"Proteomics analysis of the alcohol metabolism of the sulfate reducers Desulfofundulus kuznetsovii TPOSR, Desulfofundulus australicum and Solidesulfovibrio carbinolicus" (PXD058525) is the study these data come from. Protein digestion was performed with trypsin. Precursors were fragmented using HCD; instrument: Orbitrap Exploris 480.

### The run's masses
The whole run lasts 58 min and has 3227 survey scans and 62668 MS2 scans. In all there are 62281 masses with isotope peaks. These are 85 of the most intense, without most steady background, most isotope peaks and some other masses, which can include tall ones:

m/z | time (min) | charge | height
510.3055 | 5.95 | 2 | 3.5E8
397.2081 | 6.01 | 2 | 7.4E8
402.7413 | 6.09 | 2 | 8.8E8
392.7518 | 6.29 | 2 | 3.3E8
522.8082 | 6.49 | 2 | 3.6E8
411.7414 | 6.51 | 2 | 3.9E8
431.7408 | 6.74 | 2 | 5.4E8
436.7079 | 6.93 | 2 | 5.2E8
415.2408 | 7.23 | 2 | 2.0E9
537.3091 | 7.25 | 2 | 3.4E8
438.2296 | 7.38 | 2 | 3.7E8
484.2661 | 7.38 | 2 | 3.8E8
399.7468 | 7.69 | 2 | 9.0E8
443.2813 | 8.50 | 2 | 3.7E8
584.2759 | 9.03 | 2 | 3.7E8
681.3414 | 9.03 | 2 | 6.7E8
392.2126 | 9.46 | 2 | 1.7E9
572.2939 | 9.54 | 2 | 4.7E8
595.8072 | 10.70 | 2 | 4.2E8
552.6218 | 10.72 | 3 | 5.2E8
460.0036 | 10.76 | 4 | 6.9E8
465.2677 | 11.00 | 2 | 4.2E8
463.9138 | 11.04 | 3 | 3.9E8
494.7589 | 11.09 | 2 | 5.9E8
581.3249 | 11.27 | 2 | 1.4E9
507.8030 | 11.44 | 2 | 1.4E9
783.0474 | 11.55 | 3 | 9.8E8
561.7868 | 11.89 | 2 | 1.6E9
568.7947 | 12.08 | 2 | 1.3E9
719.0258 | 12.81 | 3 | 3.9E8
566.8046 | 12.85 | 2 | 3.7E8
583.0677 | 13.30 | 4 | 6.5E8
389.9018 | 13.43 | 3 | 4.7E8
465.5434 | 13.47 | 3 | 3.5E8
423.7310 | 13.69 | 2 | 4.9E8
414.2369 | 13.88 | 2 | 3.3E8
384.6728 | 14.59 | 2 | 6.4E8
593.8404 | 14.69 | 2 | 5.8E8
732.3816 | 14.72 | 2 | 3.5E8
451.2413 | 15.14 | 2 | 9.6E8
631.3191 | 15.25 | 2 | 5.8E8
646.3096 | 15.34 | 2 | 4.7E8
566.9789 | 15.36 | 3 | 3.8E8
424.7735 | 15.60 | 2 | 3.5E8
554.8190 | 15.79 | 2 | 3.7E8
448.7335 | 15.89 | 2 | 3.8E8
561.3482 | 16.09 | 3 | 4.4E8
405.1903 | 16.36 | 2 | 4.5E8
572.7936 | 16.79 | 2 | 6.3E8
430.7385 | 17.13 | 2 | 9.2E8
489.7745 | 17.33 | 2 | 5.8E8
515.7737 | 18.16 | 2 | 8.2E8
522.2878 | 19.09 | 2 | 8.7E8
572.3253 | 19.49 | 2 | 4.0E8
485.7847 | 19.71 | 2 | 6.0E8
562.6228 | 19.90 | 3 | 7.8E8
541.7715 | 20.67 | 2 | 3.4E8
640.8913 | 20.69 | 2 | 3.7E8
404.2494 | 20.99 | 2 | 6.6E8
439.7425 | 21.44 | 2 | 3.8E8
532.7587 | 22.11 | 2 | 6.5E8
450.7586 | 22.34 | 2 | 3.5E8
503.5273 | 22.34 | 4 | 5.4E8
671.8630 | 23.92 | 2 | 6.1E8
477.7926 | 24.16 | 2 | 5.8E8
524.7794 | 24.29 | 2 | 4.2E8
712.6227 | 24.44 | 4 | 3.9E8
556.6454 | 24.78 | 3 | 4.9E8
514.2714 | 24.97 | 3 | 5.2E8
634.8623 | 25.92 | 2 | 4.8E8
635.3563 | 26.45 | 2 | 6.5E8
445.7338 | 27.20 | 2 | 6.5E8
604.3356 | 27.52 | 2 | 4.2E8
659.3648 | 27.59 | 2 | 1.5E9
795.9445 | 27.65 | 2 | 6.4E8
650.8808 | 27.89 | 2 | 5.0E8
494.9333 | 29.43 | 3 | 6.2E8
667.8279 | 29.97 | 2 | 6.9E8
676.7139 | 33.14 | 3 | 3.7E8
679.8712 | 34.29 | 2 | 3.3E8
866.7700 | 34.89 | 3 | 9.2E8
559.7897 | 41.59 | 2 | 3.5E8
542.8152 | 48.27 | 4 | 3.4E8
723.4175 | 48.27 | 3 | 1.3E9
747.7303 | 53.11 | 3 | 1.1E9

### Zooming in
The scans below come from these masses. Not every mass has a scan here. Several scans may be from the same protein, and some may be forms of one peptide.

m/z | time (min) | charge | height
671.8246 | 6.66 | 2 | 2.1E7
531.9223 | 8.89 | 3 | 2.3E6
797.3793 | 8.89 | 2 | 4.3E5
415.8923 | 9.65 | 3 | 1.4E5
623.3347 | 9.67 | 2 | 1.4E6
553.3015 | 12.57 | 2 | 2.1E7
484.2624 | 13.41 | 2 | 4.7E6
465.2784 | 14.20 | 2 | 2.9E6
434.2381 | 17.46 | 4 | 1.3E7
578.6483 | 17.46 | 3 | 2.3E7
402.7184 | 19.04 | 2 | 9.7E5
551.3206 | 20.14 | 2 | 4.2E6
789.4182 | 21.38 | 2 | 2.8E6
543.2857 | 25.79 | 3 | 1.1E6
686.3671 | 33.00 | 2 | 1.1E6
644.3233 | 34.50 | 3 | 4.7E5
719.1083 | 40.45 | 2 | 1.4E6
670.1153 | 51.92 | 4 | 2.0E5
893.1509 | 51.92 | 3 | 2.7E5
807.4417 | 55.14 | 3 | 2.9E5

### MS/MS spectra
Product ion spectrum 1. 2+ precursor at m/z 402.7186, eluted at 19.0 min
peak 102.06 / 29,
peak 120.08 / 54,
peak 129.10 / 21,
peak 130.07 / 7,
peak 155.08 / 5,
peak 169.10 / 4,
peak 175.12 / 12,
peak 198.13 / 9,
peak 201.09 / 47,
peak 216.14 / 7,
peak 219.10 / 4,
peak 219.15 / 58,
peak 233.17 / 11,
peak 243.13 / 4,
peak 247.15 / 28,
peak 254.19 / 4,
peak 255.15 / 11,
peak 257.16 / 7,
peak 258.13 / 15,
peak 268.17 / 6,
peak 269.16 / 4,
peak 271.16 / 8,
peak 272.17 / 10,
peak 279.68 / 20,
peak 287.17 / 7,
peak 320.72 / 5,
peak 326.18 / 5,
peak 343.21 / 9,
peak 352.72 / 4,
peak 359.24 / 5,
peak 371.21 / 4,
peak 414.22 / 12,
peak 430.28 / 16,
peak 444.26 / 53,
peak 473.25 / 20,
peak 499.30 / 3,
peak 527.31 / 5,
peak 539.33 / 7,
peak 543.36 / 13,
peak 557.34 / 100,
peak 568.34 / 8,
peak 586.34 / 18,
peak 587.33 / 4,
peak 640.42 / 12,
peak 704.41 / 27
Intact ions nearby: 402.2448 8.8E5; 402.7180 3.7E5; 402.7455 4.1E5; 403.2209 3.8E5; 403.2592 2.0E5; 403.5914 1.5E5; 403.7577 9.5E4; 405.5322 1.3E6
Ion assignments: 219.10 y2, 216.14 b2, 287.17 b3, 473.25 b4, 586.34 b5, 201.09 y2-H2O, 269.16 b3-H2O, 102.06 Imm-E
First choice: SKAWIEA
Certainty: toss-up, 45%
From: Glycerol kinase (glpK, A0A4P6I2I3, Solidesulfovibrio carbinolicus), if the peptide is right
Further peaks fit a co-eluting peptide: VFLTAPR [z=2] - 175.12 y1, 247.15 b2, 272.17 y2, 343.21 y3, 444.26 y4, 557.34 y5, 704.41 y6

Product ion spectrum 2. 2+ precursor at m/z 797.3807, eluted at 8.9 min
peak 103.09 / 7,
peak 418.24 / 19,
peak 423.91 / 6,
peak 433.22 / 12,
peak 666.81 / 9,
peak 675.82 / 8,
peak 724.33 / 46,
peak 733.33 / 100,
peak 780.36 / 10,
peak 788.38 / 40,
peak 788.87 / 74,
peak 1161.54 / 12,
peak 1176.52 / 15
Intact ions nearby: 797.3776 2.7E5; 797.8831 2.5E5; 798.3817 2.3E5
Ion assignments: 418.24 y3, 1161.54 y10, 433.22 b3, 1176.52 b10, 666.81 b11^2, 724.33 b12^2, 788.38 parent-H2O^2, 788.87 parent-NH3^2
First choice: RFEPNMAQSDRDK
Certainty: very likely, 90%
From: Glycerol kinase (glpK, A0A4P6I2I3, Solidesulfovibrio carbinolicus)

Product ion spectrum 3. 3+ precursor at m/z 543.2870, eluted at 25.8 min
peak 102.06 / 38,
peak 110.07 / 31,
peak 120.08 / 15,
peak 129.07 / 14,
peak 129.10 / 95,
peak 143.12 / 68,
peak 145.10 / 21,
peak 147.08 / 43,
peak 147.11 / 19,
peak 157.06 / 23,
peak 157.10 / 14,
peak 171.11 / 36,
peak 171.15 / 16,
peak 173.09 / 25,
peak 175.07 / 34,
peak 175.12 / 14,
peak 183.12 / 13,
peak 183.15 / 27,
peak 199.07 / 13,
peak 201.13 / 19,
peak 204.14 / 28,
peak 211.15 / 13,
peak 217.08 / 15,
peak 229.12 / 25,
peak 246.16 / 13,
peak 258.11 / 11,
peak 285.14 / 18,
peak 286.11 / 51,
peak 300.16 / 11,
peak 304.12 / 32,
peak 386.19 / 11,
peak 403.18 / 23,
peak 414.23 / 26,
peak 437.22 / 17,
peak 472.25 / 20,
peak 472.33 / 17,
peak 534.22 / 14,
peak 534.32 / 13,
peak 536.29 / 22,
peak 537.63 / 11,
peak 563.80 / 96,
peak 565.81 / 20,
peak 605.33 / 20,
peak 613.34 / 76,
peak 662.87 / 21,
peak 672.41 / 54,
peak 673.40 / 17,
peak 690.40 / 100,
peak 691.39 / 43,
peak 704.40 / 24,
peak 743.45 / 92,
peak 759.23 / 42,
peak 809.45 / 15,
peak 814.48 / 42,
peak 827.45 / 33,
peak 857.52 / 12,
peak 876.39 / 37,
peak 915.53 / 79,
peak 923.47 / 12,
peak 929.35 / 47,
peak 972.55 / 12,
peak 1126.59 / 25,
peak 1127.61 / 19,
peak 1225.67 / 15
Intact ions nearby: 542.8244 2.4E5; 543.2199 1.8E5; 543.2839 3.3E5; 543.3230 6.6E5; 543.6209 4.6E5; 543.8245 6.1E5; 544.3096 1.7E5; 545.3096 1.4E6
Ion assignments: 147.11 y1, 204.14 y2, 827.45 y7, 414.23 y7^2, 1126.59 y10, 563.80 y10^2, 1225.67 y11, 613.34 y11^2, 662.87 y12^2, 175.07 b2, 304.12 b3, 403.18 b4, 129.10 y1-H2O, 157.06 b2-H2O, 286.11 b3-H2O, 147.08 a2, 300.16 int. GEI, 437.22 int. GEIH, 102.06 Imm-E, 110.07 Imm-H, 120.08 Imm-F
First choice: SSEVVGEIHPEFLGK
Certainty: near certain, 99%
From: Glycerol kinase (glpK, A0A4P6I2I3, Solidesulfovibrio carbinolicus)
Further peaks fit a co-eluting peptide: AVTAAEALLAR [z=2] - 171.11 b2, 175.12 y1, 246.16 y2, 472.33 y4, 672.41 y6, 743.45 y7, 814.48 y8, 915.53 y9

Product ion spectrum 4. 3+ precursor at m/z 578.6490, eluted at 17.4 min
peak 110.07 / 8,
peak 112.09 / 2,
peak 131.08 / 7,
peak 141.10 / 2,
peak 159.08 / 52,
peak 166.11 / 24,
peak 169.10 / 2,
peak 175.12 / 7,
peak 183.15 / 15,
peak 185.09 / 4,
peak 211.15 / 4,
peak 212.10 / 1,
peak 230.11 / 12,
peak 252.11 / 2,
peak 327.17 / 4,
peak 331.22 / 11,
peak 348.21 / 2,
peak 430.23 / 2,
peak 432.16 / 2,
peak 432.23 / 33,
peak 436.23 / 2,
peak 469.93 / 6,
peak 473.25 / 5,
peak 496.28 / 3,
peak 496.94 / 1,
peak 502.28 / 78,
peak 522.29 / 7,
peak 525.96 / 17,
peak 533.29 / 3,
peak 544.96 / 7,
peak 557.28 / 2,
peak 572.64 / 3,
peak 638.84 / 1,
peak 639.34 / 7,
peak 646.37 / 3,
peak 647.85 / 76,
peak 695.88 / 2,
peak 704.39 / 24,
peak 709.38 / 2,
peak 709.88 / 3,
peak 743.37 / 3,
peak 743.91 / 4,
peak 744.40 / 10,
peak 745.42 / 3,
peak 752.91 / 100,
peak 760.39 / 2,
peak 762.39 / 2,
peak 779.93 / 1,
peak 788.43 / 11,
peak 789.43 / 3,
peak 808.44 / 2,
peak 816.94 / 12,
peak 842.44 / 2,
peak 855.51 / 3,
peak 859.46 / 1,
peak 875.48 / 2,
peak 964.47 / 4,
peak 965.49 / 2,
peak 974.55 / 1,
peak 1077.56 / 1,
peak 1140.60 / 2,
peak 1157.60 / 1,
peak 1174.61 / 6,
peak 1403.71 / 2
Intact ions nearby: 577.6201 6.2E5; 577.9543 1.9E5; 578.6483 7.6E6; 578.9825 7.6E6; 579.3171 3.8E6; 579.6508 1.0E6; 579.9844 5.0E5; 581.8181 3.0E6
Ion assignments: 175.12 y1, 331.22 y2, 166.11 y2^2, 760.39 y5, 859.46 y6, 430.23 y6^2, 522.29 y8^2, 647.85 y10^2, 704.39 y11^2, 752.91 y12^2, 502.28 y12^3, 788.43 y13^2, 525.96 y13^3, 816.94 y14^2, 544.96 y14^3, 159.08 b2, 230.11 b3, 327.17 b4, 762.39 b8, 875.48 b9, 974.55 b10, 1403.71 b13, 557.28 y4-NH3, 743.37 y5-NH3, 842.44 y6-NH3, 1140.60 y9-NH3, 638.84 y10-H2O^2, 639.34 y10-NH3^2, 695.88 y11-NH3^2, 743.91 y12-H2O^2, 744.40 y12-NH3^2, 779.93 y13-NH3^2, 808.44 y14-NH3^2, 212.10 b3-H2O, 131.08 a2, 572.64 parent-H2O^3, 141.10 int. AP-CO, 169.10 int. AP, 183.15 int. PI-CO, 211.15 int. PI, 252.11 int. HN, 348.21 int. PIH, 436.23 int. IHNA, 533.29 int. PIHNA, 646.37 int. PIHNAI, 110.07 Imm-H, 112.09 Imm-R-NH3
First choice: TGAPIHNAIVWQDRR
Certainty: near certain, 99%
From: Glycerol kinase (glpK, A0A4P6I2I3, Solidesulfovibrio carbinolicus)

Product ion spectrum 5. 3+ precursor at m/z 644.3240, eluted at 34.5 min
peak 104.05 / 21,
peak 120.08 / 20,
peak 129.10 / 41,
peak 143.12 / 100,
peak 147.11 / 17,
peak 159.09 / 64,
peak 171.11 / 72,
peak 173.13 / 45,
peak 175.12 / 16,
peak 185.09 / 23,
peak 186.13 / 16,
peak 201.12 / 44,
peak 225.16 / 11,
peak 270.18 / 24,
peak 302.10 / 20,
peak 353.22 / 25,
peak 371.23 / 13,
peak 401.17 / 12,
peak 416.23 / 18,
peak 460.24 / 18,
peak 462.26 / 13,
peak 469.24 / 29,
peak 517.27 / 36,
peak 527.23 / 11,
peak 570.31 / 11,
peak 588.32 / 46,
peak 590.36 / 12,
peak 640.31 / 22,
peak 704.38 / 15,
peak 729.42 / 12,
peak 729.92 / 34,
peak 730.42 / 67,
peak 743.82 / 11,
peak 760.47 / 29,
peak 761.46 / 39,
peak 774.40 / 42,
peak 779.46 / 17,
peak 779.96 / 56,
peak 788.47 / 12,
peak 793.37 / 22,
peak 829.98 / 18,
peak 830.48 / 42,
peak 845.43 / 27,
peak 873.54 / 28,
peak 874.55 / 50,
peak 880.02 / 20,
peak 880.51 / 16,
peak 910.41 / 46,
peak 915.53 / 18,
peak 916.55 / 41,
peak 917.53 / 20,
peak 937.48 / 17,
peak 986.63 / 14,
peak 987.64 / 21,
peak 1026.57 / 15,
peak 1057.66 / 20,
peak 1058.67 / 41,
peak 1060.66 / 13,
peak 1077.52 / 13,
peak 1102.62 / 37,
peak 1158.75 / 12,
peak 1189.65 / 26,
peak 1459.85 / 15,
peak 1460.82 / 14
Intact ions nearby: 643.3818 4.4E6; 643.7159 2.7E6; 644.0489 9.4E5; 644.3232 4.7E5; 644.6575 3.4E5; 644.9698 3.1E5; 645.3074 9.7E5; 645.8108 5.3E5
Ion assignments: 175.12 y1, 416.23 y4, 517.27 y5, 588.32 y6, 774.40 y7, 845.43 y8, 1077.52 y10, 185.09 b2, 527.23 b5, 640.31 b6, 570.31 y6-H2O, 937.48 b9-H2O, 104.05 Imm-M, 159.09 Imm-W
First choice: PSNNNLLTTMAWATPSGR
Certainty: near certain, 99%
From: Glycerol kinase (glpK, A0A4P6I2I3, Solidesulfovibrio carbinolicus)

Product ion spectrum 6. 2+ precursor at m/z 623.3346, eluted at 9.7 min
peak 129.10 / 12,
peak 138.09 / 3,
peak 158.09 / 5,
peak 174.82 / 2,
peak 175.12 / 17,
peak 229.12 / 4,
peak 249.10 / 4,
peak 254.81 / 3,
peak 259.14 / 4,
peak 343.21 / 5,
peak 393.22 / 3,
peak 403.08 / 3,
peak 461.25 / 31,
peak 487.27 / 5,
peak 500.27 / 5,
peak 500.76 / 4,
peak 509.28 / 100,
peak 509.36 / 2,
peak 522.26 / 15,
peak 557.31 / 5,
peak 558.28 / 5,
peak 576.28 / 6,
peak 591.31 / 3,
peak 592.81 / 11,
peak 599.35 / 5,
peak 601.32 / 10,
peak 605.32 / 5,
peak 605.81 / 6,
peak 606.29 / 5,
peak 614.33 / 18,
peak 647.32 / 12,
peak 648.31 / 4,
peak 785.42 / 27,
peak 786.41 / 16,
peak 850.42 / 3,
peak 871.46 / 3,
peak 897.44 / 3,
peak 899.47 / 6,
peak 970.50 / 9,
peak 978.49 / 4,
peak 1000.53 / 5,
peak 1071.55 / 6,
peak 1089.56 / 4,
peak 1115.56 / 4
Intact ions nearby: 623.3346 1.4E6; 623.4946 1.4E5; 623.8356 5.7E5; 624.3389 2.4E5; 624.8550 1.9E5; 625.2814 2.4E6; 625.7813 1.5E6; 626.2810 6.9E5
Ion assignments: 175.12 y1, 461.25 y5, 576.28 y6, 647.32 y7, 509.28 y10^2, 229.12 b2, 599.35 b5, 785.42 b7, 393.22 b7^2, 899.47 b9, 970.50 b10, 1071.55 b11, 158.09 y1-NH3, 259.14 y2-NH3, 1000.53 y10-NH3, 500.27 y10-H2O^2, 500.76 y10-NH3^2, 1115.56 y11-NH3, 558.28 y11-NH3^2, 614.33 parent-H2O^2
First choice: LDTLRADGGATR
Certainty: near certain, 99%
From: Glycerol kinase (glpK, A0A4P6I2I3, Solidesulfovibrio carbinolicus)

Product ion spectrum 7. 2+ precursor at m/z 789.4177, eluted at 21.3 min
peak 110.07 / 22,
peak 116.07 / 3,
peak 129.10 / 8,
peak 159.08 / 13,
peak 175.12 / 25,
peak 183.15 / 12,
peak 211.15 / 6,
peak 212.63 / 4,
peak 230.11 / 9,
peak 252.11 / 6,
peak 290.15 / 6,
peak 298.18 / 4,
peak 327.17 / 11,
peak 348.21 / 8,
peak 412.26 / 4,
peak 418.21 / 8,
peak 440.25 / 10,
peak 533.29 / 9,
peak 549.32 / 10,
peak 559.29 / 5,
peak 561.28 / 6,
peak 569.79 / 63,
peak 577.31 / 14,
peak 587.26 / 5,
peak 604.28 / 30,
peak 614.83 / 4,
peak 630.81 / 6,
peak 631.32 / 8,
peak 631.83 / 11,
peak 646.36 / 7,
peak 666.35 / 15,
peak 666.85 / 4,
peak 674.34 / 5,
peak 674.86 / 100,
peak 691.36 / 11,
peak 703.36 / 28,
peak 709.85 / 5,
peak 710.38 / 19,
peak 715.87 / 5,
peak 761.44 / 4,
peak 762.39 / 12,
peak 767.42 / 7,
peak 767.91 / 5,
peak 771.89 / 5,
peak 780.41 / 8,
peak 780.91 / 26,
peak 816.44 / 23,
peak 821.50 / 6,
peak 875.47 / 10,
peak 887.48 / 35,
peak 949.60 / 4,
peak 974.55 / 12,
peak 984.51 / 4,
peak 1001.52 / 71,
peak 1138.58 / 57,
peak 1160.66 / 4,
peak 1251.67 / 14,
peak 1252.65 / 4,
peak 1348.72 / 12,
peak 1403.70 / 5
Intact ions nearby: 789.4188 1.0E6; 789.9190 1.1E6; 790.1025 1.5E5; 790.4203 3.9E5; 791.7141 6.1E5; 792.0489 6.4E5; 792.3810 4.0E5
Compared with scan 4, the neutral mass is about 156.10 Da lighter. Shared peaks include scan 4's b2, b3, b4, b8, b9, b10, b13 and y1. Moved by the same mass, divided by the ion's charge: that scan's y5 to 604.28 (y4 here), y6 to 703.36 (y5 here), y10^2 to 569.79 (y9^2 here), y12^2 to 674.86 (y11^2 here), y13^2 to 710.38 (y12^2 here).
Ion assignments: 175.12 y1, 290.15 y2, 418.21 y3, 604.28 y4, 703.36 y5, 816.44 y6, 887.48 y7, 1001.52 y8, 1138.58 y9, 569.79 y9^2, 1251.67 y10, 1348.72 y11, 674.86 y11^2, 710.38 y12^2, 159.08 b2, 230.11 b3, 327.17 b4, 440.25 b5, 577.31 b6, 691.36 b7, 762.39 b8, 875.47 b9, 974.55 b10, 1403.70 b13, 587.26 y4-NH3, 984.51 y8-NH3, 561.28 y9-NH3^2, 666.35 y11-NH3^2, 559.29 b6-H2O, 674.34 b7-NH3, 412.26 a5, 549.32 a6, 780.41 parent-H2O^2, 780.91 parent-NH3^2, 183.15 int. PI-CO, 211.15 int. PI, 252.11 int. HN, 348.21 int. PIH, 533.29 int. PIHNA, 110.07 Imm-H
First choice: TGAPIHNAIVWQDR
Certainty: near certain, 99%
From: Glycerol kinase (glpK, A0A4P6I2I3, Solidesulfovibrio carbinolicus)

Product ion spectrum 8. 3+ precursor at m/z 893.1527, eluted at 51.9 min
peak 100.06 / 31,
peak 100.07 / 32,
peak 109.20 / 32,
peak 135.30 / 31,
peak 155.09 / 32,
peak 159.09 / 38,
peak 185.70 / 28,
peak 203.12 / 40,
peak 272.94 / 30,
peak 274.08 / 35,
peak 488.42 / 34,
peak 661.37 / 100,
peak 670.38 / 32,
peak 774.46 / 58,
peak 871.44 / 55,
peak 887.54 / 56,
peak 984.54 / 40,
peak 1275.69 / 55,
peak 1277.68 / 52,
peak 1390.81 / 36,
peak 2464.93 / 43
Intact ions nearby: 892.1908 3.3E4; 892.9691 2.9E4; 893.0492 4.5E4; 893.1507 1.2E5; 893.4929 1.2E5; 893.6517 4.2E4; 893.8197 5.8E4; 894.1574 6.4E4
Ion assignments: 661.37 y5, 774.46 y6, 887.54 y7, 1275.69 y10, 984.54 b9, 159.09 Imm-W
First choice: EKADKGELLFGTIDSWLIWNLTK
Certainty: very likely, 90%
From: Glycerol kinase (glpK, A0A4P6I2I3, Solidesulfovibrio carbinolicus)

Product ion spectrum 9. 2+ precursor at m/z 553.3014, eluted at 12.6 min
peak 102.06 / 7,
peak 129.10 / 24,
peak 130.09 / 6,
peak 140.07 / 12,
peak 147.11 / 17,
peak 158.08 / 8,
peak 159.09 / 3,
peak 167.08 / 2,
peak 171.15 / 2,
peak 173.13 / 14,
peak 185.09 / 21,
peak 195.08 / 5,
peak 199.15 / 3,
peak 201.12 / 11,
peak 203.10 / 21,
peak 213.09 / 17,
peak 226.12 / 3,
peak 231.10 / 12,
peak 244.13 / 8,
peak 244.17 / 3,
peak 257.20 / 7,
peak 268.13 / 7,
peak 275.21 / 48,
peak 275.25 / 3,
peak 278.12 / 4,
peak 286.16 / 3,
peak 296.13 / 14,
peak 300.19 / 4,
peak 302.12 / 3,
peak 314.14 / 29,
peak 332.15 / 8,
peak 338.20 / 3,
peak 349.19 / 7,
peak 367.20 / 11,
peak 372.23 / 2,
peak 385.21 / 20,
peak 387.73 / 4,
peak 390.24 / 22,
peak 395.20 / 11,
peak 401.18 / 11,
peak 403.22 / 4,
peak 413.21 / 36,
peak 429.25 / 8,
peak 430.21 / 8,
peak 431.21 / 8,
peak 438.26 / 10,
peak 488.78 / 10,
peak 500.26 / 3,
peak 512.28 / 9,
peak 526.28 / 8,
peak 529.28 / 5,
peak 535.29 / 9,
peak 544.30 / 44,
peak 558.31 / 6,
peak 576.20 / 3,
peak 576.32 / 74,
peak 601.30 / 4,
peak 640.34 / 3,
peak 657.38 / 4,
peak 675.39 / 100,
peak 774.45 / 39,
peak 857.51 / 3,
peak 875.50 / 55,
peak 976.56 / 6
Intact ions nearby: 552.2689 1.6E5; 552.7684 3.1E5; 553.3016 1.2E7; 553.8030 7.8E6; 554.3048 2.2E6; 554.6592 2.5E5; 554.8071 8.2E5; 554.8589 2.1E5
Ion assignments: 147.11 y1, 275.21 y2, 390.24 y3, 576.32 y4, 675.39 y5, 338.20 y5^2, 774.45 y6, 387.73 y6^2, 875.50 y7, 438.26 y7^2, 976.56 y8, 488.78 y8^2, 231.10 b2, 332.15 b3, 431.21 b4, 129.10 y1-H2O, 130.09 y1-NH3, 257.20 y2-H2O, 372.23 y3-H2O, 558.31 y4-H2O, 657.38 y5-H2O, 429.25 y7-H2O^2, 213.09 b2-H2O, 314.14 b3-H2O, 413.21 b4-H2O, 512.28 b5-H2O, 102.06 a1, 203.10 a2, 403.22 a4, 544.30 parent-H2O^2, 171.15 int. VV-CO, 173.13 int. TV-CO, 199.15 int. VV, 201.12 int. TV, 244.13 int. DK, 286.16 int. VW, 300.19 int. TVV, 302.12 int. WD, 401.18 int. VWD, 430.21 int. WDK, 500.26 int. VVWD, 529.28 int. VWDK, 159.09 Imm-W
First choice: ETTVVWDKK
Certainty: near certain, 99%
From: Glycerol kinase (glpK, A0A4P6I2I3, Solidesulfovibrio carbinolicus)

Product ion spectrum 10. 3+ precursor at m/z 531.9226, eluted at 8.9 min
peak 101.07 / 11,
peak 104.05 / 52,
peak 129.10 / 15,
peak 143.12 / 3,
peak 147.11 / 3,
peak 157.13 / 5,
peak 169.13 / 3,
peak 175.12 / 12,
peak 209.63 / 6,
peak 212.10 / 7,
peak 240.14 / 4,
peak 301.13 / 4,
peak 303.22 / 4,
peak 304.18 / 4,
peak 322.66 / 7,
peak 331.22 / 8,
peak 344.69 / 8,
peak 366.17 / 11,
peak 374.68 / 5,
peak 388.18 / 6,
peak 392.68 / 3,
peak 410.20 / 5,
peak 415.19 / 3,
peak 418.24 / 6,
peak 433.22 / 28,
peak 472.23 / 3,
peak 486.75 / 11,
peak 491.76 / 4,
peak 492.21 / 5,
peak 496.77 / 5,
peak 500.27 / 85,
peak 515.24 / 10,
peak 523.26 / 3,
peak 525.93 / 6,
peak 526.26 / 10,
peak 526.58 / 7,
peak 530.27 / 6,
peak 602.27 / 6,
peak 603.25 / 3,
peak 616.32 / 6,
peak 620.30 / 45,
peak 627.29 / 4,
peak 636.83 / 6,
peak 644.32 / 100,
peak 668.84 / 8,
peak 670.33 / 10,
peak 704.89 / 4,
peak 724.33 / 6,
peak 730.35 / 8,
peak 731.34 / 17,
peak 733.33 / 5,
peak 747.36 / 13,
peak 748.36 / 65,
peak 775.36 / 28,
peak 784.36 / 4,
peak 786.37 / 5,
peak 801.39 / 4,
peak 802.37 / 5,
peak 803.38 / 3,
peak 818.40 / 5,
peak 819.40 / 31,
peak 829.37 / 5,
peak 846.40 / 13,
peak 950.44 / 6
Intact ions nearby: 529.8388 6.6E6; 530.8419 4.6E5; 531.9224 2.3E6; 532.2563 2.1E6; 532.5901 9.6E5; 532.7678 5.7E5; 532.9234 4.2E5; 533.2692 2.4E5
Same neutral mass as scan 2, at another charge and at about the same time. The peaks in common include scan 2's b3, b12^2 and y3.
Ion assignments: 147.11 y1, 418.24 y3, 209.63 y3^2, 620.30 y5, 748.36 y6, 374.68 y6^2, 819.40 y7, 410.20 y7^2, 950.44 y8, 304.18 b2, 433.22 b3, 530.27 b4, 644.32 b5, 322.66 b5^2, 775.36 b6, 388.18 b6^2, 846.40 b7, 724.33 b12^2, 129.10 y1-H2O, 730.35 y6-H2O, 731.34 y6-NH3, 366.17 y6-NH3^2, 801.39 y7-H2O, 802.37 y7-NH3, 627.29 b5-NH3, 829.37 b7-NH3, 415.19 b7-NH3^2, 616.32 a5, 747.36 a6, 818.40 a7, 212.10 int. PN, 101.07 Imm-Q, 104.05 Imm-M
First choice: RFEPNMAQSDRDK
Certainty: near certain, 99%
From: Glycerol kinase (glpK, A0A4P6I2I3, Solidesulfovibrio carbinolicus)

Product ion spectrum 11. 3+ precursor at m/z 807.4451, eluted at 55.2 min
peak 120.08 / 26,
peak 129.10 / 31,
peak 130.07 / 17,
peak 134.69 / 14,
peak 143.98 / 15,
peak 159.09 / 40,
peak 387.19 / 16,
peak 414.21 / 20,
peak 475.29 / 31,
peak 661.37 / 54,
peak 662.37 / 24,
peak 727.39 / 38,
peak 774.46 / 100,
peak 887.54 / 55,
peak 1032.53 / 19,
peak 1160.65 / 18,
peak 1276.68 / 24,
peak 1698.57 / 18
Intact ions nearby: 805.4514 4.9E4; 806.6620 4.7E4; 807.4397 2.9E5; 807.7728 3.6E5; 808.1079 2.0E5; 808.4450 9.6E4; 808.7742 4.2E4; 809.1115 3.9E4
Relative to scan 8, this peptide measures about 257.12 Da lighter. Recurring here: that scan's y5, y6 and y7.
Ion assignments: 475.29 y4, 661.37 y5, 774.46 y6, 887.54 y7, 1160.65 y9, 727.39 b7, 1032.53 b10, 129.10 y1-H2O, 387.19 int. GTID, 414.21 int. IWN, 120.08 Imm-F, 159.09 Imm-W
First choice: ADKGELLFGTIDSWLIWNLTK
Certainty: very likely, 90%
From: Glycerol kinase (glpK, A0A4P6I2I3, Solidesulfovibrio carbinolicus)

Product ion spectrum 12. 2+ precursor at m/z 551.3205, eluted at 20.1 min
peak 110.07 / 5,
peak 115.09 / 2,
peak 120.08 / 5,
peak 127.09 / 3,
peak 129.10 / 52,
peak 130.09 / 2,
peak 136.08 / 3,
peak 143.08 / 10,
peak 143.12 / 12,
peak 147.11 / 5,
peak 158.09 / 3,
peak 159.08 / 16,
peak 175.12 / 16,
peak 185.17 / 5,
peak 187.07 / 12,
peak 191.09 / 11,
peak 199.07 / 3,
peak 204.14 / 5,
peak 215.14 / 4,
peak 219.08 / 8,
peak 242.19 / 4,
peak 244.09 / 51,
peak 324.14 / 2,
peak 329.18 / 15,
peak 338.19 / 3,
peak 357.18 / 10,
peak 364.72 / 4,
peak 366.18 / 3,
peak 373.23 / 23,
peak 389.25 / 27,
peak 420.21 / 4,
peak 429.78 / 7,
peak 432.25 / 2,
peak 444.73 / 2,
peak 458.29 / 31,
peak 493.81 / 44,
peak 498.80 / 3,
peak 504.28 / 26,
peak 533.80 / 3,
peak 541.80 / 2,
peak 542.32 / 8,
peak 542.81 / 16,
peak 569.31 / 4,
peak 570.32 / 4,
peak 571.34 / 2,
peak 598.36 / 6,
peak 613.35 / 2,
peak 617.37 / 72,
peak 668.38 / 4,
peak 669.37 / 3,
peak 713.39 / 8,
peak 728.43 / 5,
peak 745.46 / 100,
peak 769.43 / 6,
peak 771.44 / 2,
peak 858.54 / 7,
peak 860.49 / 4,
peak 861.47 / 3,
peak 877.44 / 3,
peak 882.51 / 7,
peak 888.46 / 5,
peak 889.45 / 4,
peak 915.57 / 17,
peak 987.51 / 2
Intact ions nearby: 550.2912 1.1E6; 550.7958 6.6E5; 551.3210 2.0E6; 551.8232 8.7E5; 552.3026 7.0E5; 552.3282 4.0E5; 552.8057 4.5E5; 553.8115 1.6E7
Ion assignments: 175.12 y1, 389.25 y3, 504.28 y4, 617.37 y5, 745.46 y6, 373.23 y6^2, 858.54 y7, 429.78 y7^2, 915.57 y8, 458.29 y8^2, 493.81 y9^2, 187.07 b2, 244.09 b3, 357.18 b4, 598.36 b6, 713.39 b7, 158.09 y1-NH3, 728.43 y6-NH3, 364.72 y6-NH3^2, 159.08 a2, 329.18 a4, 542.81 parent-NH3^2, 215.14 int. TL, 242.19 int. IK
First choice: DAGIKLDTLR
Certainty: near certain, 99%
From: Glycerol kinase (glpK, A0A4P6I2I3, Solidesulfovibrio carbinolicus)
Further peaks fit a co-eluting peptide: SMLTVHIDGK [z=2] - 147.11 y1, 204.14 y2, 219.08 b2, 432.25 y4, 569.31 y5, 668.38 y6, 769.43 y7, 882.51 y8

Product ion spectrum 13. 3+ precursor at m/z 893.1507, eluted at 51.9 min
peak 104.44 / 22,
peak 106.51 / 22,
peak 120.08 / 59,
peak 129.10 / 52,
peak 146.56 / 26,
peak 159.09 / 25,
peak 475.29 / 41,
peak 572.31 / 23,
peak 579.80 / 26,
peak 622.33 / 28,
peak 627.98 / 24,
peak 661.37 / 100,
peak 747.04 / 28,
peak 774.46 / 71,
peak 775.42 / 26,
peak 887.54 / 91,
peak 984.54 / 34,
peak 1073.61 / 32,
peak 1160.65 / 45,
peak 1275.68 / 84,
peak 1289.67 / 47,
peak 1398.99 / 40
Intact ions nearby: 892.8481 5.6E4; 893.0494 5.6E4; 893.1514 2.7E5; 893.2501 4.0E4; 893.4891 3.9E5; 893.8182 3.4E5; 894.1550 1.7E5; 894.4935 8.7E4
The same precursor as scan 8 and at about the same time. Recurring here: scan 8's b9, y5, y6, y7 and y10.
Ion assignments: 475.29 y4, 661.37 y5, 774.46 y6, 887.54 y7, 1073.61 y8, 1160.65 y9, 1275.68 y10, 572.31 b5, 984.54 b9, 1289.67 b12, 129.10 y1-H2O, 120.08 Imm-F, 159.09 Imm-W
First choice: EKADKGELLFGTIDSWLIWNLTK
Certainty: very likely, 90%
From: Glycerol kinase (glpK, A0A4P6I2I3, Solidesulfovibrio carbinolicus)

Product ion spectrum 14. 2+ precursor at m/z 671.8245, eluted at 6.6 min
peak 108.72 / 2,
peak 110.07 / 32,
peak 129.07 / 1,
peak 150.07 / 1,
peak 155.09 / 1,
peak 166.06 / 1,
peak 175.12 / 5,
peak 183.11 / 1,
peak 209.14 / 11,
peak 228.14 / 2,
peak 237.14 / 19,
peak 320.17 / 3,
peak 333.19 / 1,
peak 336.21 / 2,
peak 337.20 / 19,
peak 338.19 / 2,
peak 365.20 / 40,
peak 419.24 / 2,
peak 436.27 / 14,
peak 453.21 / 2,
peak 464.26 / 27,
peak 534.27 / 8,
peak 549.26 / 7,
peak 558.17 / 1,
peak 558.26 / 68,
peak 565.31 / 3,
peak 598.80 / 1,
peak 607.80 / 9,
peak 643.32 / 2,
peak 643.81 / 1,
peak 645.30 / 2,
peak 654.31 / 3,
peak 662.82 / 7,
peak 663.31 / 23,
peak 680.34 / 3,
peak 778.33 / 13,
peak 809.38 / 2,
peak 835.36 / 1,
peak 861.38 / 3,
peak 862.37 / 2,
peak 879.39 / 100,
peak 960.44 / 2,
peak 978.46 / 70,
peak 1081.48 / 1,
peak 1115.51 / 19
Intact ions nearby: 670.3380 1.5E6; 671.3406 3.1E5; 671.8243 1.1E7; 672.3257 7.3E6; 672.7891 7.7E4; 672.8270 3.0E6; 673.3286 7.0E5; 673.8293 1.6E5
Ion assignments: 175.12 y1, 333.19 y3, 534.27 y5, 663.31 y6, 778.33 y7, 879.39 y8, 978.46 y9, 1115.51 y10, 558.26 y10^2, 607.80 y11^2, 129.07 b2, 228.14 b3, 365.20 b4, 464.26 b5, 565.31 b6, 680.34 b7, 809.38 b8, 645.30 y6-H2O, 861.38 y8-H2O, 960.44 y9-H2O, 549.26 y10-H2O^2, 337.20 a4, 436.27 a5, 662.82 parent-H2O^2, 209.14 int. VH-CO, 237.14 int. VH, 336.21 int. VHV, 453.21 int. HVTD, 110.07 Imm-H
First choice: GAVHVTDESNASR
Certainty: near certain, 99%
From: Glycerol kinase (glpK, A0A4P6I2I3, Solidesulfovibrio carbinolicus)

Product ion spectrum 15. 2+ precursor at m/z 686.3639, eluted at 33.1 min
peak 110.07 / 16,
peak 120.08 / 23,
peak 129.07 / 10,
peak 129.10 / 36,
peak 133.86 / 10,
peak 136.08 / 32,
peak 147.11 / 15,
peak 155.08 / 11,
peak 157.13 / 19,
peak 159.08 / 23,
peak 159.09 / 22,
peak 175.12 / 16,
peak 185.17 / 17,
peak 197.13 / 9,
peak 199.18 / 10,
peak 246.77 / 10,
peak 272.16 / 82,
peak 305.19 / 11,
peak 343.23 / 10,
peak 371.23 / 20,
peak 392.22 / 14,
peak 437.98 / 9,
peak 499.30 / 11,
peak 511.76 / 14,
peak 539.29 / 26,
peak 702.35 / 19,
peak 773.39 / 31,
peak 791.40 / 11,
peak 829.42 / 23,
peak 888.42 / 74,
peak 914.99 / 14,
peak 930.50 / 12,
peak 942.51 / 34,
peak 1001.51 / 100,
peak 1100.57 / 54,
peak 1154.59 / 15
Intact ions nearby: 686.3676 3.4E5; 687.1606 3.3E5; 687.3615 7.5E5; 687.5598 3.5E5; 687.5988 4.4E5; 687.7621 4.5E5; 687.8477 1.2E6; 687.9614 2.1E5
Ion assignments: 147.11 y1, 305.19 y3, 392.22 y4, 539.29 y5, 702.35 y6, 773.39 y7, 888.42 y8, 1001.51 y9, 1100.57 y10, 159.08 b2, 272.16 b3, 371.23 b4, 129.10 y1-H2O, 120.08 Imm-F, 136.08 Imm-Y
First choice: TGLVIDAYFSGTK
Certainty: near certain, 99%
From: Glycerol kinase (glpK, A0A4P6I2I3, Solidesulfovibrio carbinolicus)

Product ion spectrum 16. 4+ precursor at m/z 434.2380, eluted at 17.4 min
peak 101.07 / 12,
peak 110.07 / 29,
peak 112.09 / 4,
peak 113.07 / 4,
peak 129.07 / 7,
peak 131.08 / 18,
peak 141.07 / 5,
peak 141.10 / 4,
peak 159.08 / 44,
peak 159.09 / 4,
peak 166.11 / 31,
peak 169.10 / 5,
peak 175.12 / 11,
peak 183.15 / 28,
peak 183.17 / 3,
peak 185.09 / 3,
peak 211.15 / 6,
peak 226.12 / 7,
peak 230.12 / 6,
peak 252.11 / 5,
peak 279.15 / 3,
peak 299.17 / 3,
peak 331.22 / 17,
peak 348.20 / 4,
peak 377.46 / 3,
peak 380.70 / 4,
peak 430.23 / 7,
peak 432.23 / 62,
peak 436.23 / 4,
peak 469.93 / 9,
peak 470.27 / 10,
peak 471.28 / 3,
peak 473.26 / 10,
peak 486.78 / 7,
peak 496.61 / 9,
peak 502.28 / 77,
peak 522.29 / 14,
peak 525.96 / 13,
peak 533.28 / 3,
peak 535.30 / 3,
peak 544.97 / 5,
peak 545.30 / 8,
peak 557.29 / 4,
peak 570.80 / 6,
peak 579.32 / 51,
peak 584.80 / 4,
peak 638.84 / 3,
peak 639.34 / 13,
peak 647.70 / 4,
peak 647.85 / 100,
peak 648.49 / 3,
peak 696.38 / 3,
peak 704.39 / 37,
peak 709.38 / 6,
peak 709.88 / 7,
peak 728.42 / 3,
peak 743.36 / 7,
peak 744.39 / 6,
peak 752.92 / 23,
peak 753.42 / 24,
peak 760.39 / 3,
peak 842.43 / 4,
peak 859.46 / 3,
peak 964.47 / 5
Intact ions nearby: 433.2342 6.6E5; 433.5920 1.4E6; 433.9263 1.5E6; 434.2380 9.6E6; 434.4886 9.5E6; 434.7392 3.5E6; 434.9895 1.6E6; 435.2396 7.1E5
The same neutral mass as scan 4, at another charge and at about the same time. Recurring here: scan 4's y6^2, y8^2, y10^2, y11^2, y12^2, y12^3, y13^3 and y14^3.
Ion assignments: 175.12 y1, 331.22 y2, 166.11 y2^2, 760.39 y5, 380.70 y5^2, 859.46 y6, 430.23 y6^2, 486.78 y7^2, 522.29 y8^2, 579.32 y9^2, 647.85 y10^2, 432.23 y10^3, 704.39 y11^2, 469.93 y11^3, 752.92 y12^2, 502.28 y12^3, 525.96 y13^3, 544.97 y14^3, 159.08 b2, 230.12 b3, 557.29 y4-NH3, 279.15 y4-NH3^2, 743.36 y5-NH3, 842.43 y6-NH3, 570.80 y9-NH3^2, 638.84 y10-H2O^2, 639.34 y10-NH3^2, 141.07 b2-H2O, 744.39 b8-H2O, 131.08 a2, 129.07 int. GA, 141.10 int. AP-CO, 169.10 int. AP, 183.15 int. PI-CO, 211.15 int. PI, 226.12 int. GAP, 252.11 int. HN, 299.17 int. NAI, 348.20 int. PIH, 436.23 int. IHNA, 533.28 int. PIHNA, 101.07 Imm-Q, 110.07 Imm-H, 112.09 Imm-R-NH3, 159.09 Imm-W, 470.27 y11^3 isotope, 545.30 y14^3 isotope, 753.42 y12^2 isotope
First choice: TGAPIHNAIVWQDRR
Certainty: near certain, 99%
From: Glycerol kinase (glpK, A0A4P6I2I3, Solidesulfovibrio carbinolicus)

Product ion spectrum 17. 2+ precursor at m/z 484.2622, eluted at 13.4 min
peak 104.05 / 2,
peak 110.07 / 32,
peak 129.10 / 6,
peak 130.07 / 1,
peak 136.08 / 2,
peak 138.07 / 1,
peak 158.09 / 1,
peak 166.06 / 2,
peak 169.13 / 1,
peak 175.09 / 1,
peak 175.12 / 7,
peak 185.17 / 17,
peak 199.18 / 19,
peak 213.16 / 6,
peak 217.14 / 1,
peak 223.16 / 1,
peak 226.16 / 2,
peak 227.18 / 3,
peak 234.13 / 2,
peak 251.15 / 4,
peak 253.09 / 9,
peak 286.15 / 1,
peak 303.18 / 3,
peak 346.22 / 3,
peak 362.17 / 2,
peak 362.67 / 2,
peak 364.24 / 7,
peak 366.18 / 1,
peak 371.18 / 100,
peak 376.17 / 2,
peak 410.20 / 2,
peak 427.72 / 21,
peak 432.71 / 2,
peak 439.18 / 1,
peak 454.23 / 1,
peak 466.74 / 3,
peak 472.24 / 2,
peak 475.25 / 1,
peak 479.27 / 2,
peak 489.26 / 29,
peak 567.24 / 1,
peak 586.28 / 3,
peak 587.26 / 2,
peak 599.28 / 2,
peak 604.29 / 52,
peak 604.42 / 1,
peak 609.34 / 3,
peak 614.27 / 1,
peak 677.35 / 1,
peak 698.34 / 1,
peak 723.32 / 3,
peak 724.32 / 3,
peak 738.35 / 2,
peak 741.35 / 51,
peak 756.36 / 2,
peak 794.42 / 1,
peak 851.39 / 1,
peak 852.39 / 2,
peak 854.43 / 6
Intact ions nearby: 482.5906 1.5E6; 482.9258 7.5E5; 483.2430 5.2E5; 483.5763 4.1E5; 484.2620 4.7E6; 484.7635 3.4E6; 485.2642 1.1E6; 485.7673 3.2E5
Ion assignments: 175.12 y1, 303.18 y2, 489.26 y3, 604.29 y4, 741.35 y5, 371.18 y5^2, 854.43 y6, 427.72 y6^2, 227.18 b2, 364.24 b3, 479.27 b4, 158.09 y1-NH3, 286.15 y2-NH3, 472.24 y3-NH3, 587.26 y4-NH3, 724.32 y5-NH3, 362.17 y5-H2O^2, 362.67 y5-NH3^2, 346.22 b3-H2O, 199.18 a2, 475.25 parent-H2O^2, 223.16 int. LH-CO, 251.15 int. LH, 253.09 int. HD, 366.18 int. LHD, 439.18 int. HDW, 567.24 int. HDWQ, 110.07 Imm-H
First choice: LLHDWQR
Certainty: near certain, 99%
From: Glycerol kinase (glpK, A0A4P6I2I3, Solidesulfovibrio carbinolicus)

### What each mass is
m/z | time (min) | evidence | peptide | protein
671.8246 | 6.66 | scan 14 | GAVHVTDESNASR | glpK
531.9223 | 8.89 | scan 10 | RFEPNMAQSDRDK | glpK
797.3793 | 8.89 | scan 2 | RFEPNMAQSDRDK | glpK
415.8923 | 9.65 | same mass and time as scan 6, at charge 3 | LDTLRADGGATR | glpK
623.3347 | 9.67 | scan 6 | LDTLRADGGATR | glpK
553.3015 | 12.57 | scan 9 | ETTVVWDKK | glpK
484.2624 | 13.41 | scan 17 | LLHDWQR | glpK
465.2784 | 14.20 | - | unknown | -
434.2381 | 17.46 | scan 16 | TGAPIHNAIVWQDRR | glpK
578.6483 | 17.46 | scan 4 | TGAPIHNAIVWQDRR | glpK
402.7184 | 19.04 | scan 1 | SKAWIEA (only a guess) | glpK, if the peptide is right
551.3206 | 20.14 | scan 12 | DAGIKLDTLR | glpK
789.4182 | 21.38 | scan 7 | TGAPIHNAIVWQDR | glpK
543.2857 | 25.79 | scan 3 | SSEVVGEIHPEFLGK | glpK
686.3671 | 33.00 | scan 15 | TGLVIDAYFSGTK | glpK
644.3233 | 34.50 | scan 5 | PSNNNLLTTMAWATPSGR | glpK
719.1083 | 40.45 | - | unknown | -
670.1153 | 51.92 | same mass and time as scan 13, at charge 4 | EKADKGELLFGTIDSWLIWNLTK | glpK
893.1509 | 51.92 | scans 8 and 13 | EKADKGELLFGTIDSWLIWNLTK | glpK
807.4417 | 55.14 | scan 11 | ADKGELLFGTIDSWLIWNLTK | glpK

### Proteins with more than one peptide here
- Scans 2, 3, 4, 5, 6, 7, 8, 9, 10, 11, 12, 13, 14, 15, 16 and 17: 13 peptides of Glycerol kinase (glpK, A0A4P6I2I3, Solidesulfovibrio carbinolicus). These scans cover residues 83-106, 127-139, 152-187, 219-233, 279-296, 396-412 and 467-486 of its 497 residues. Scan 1 may belong here too.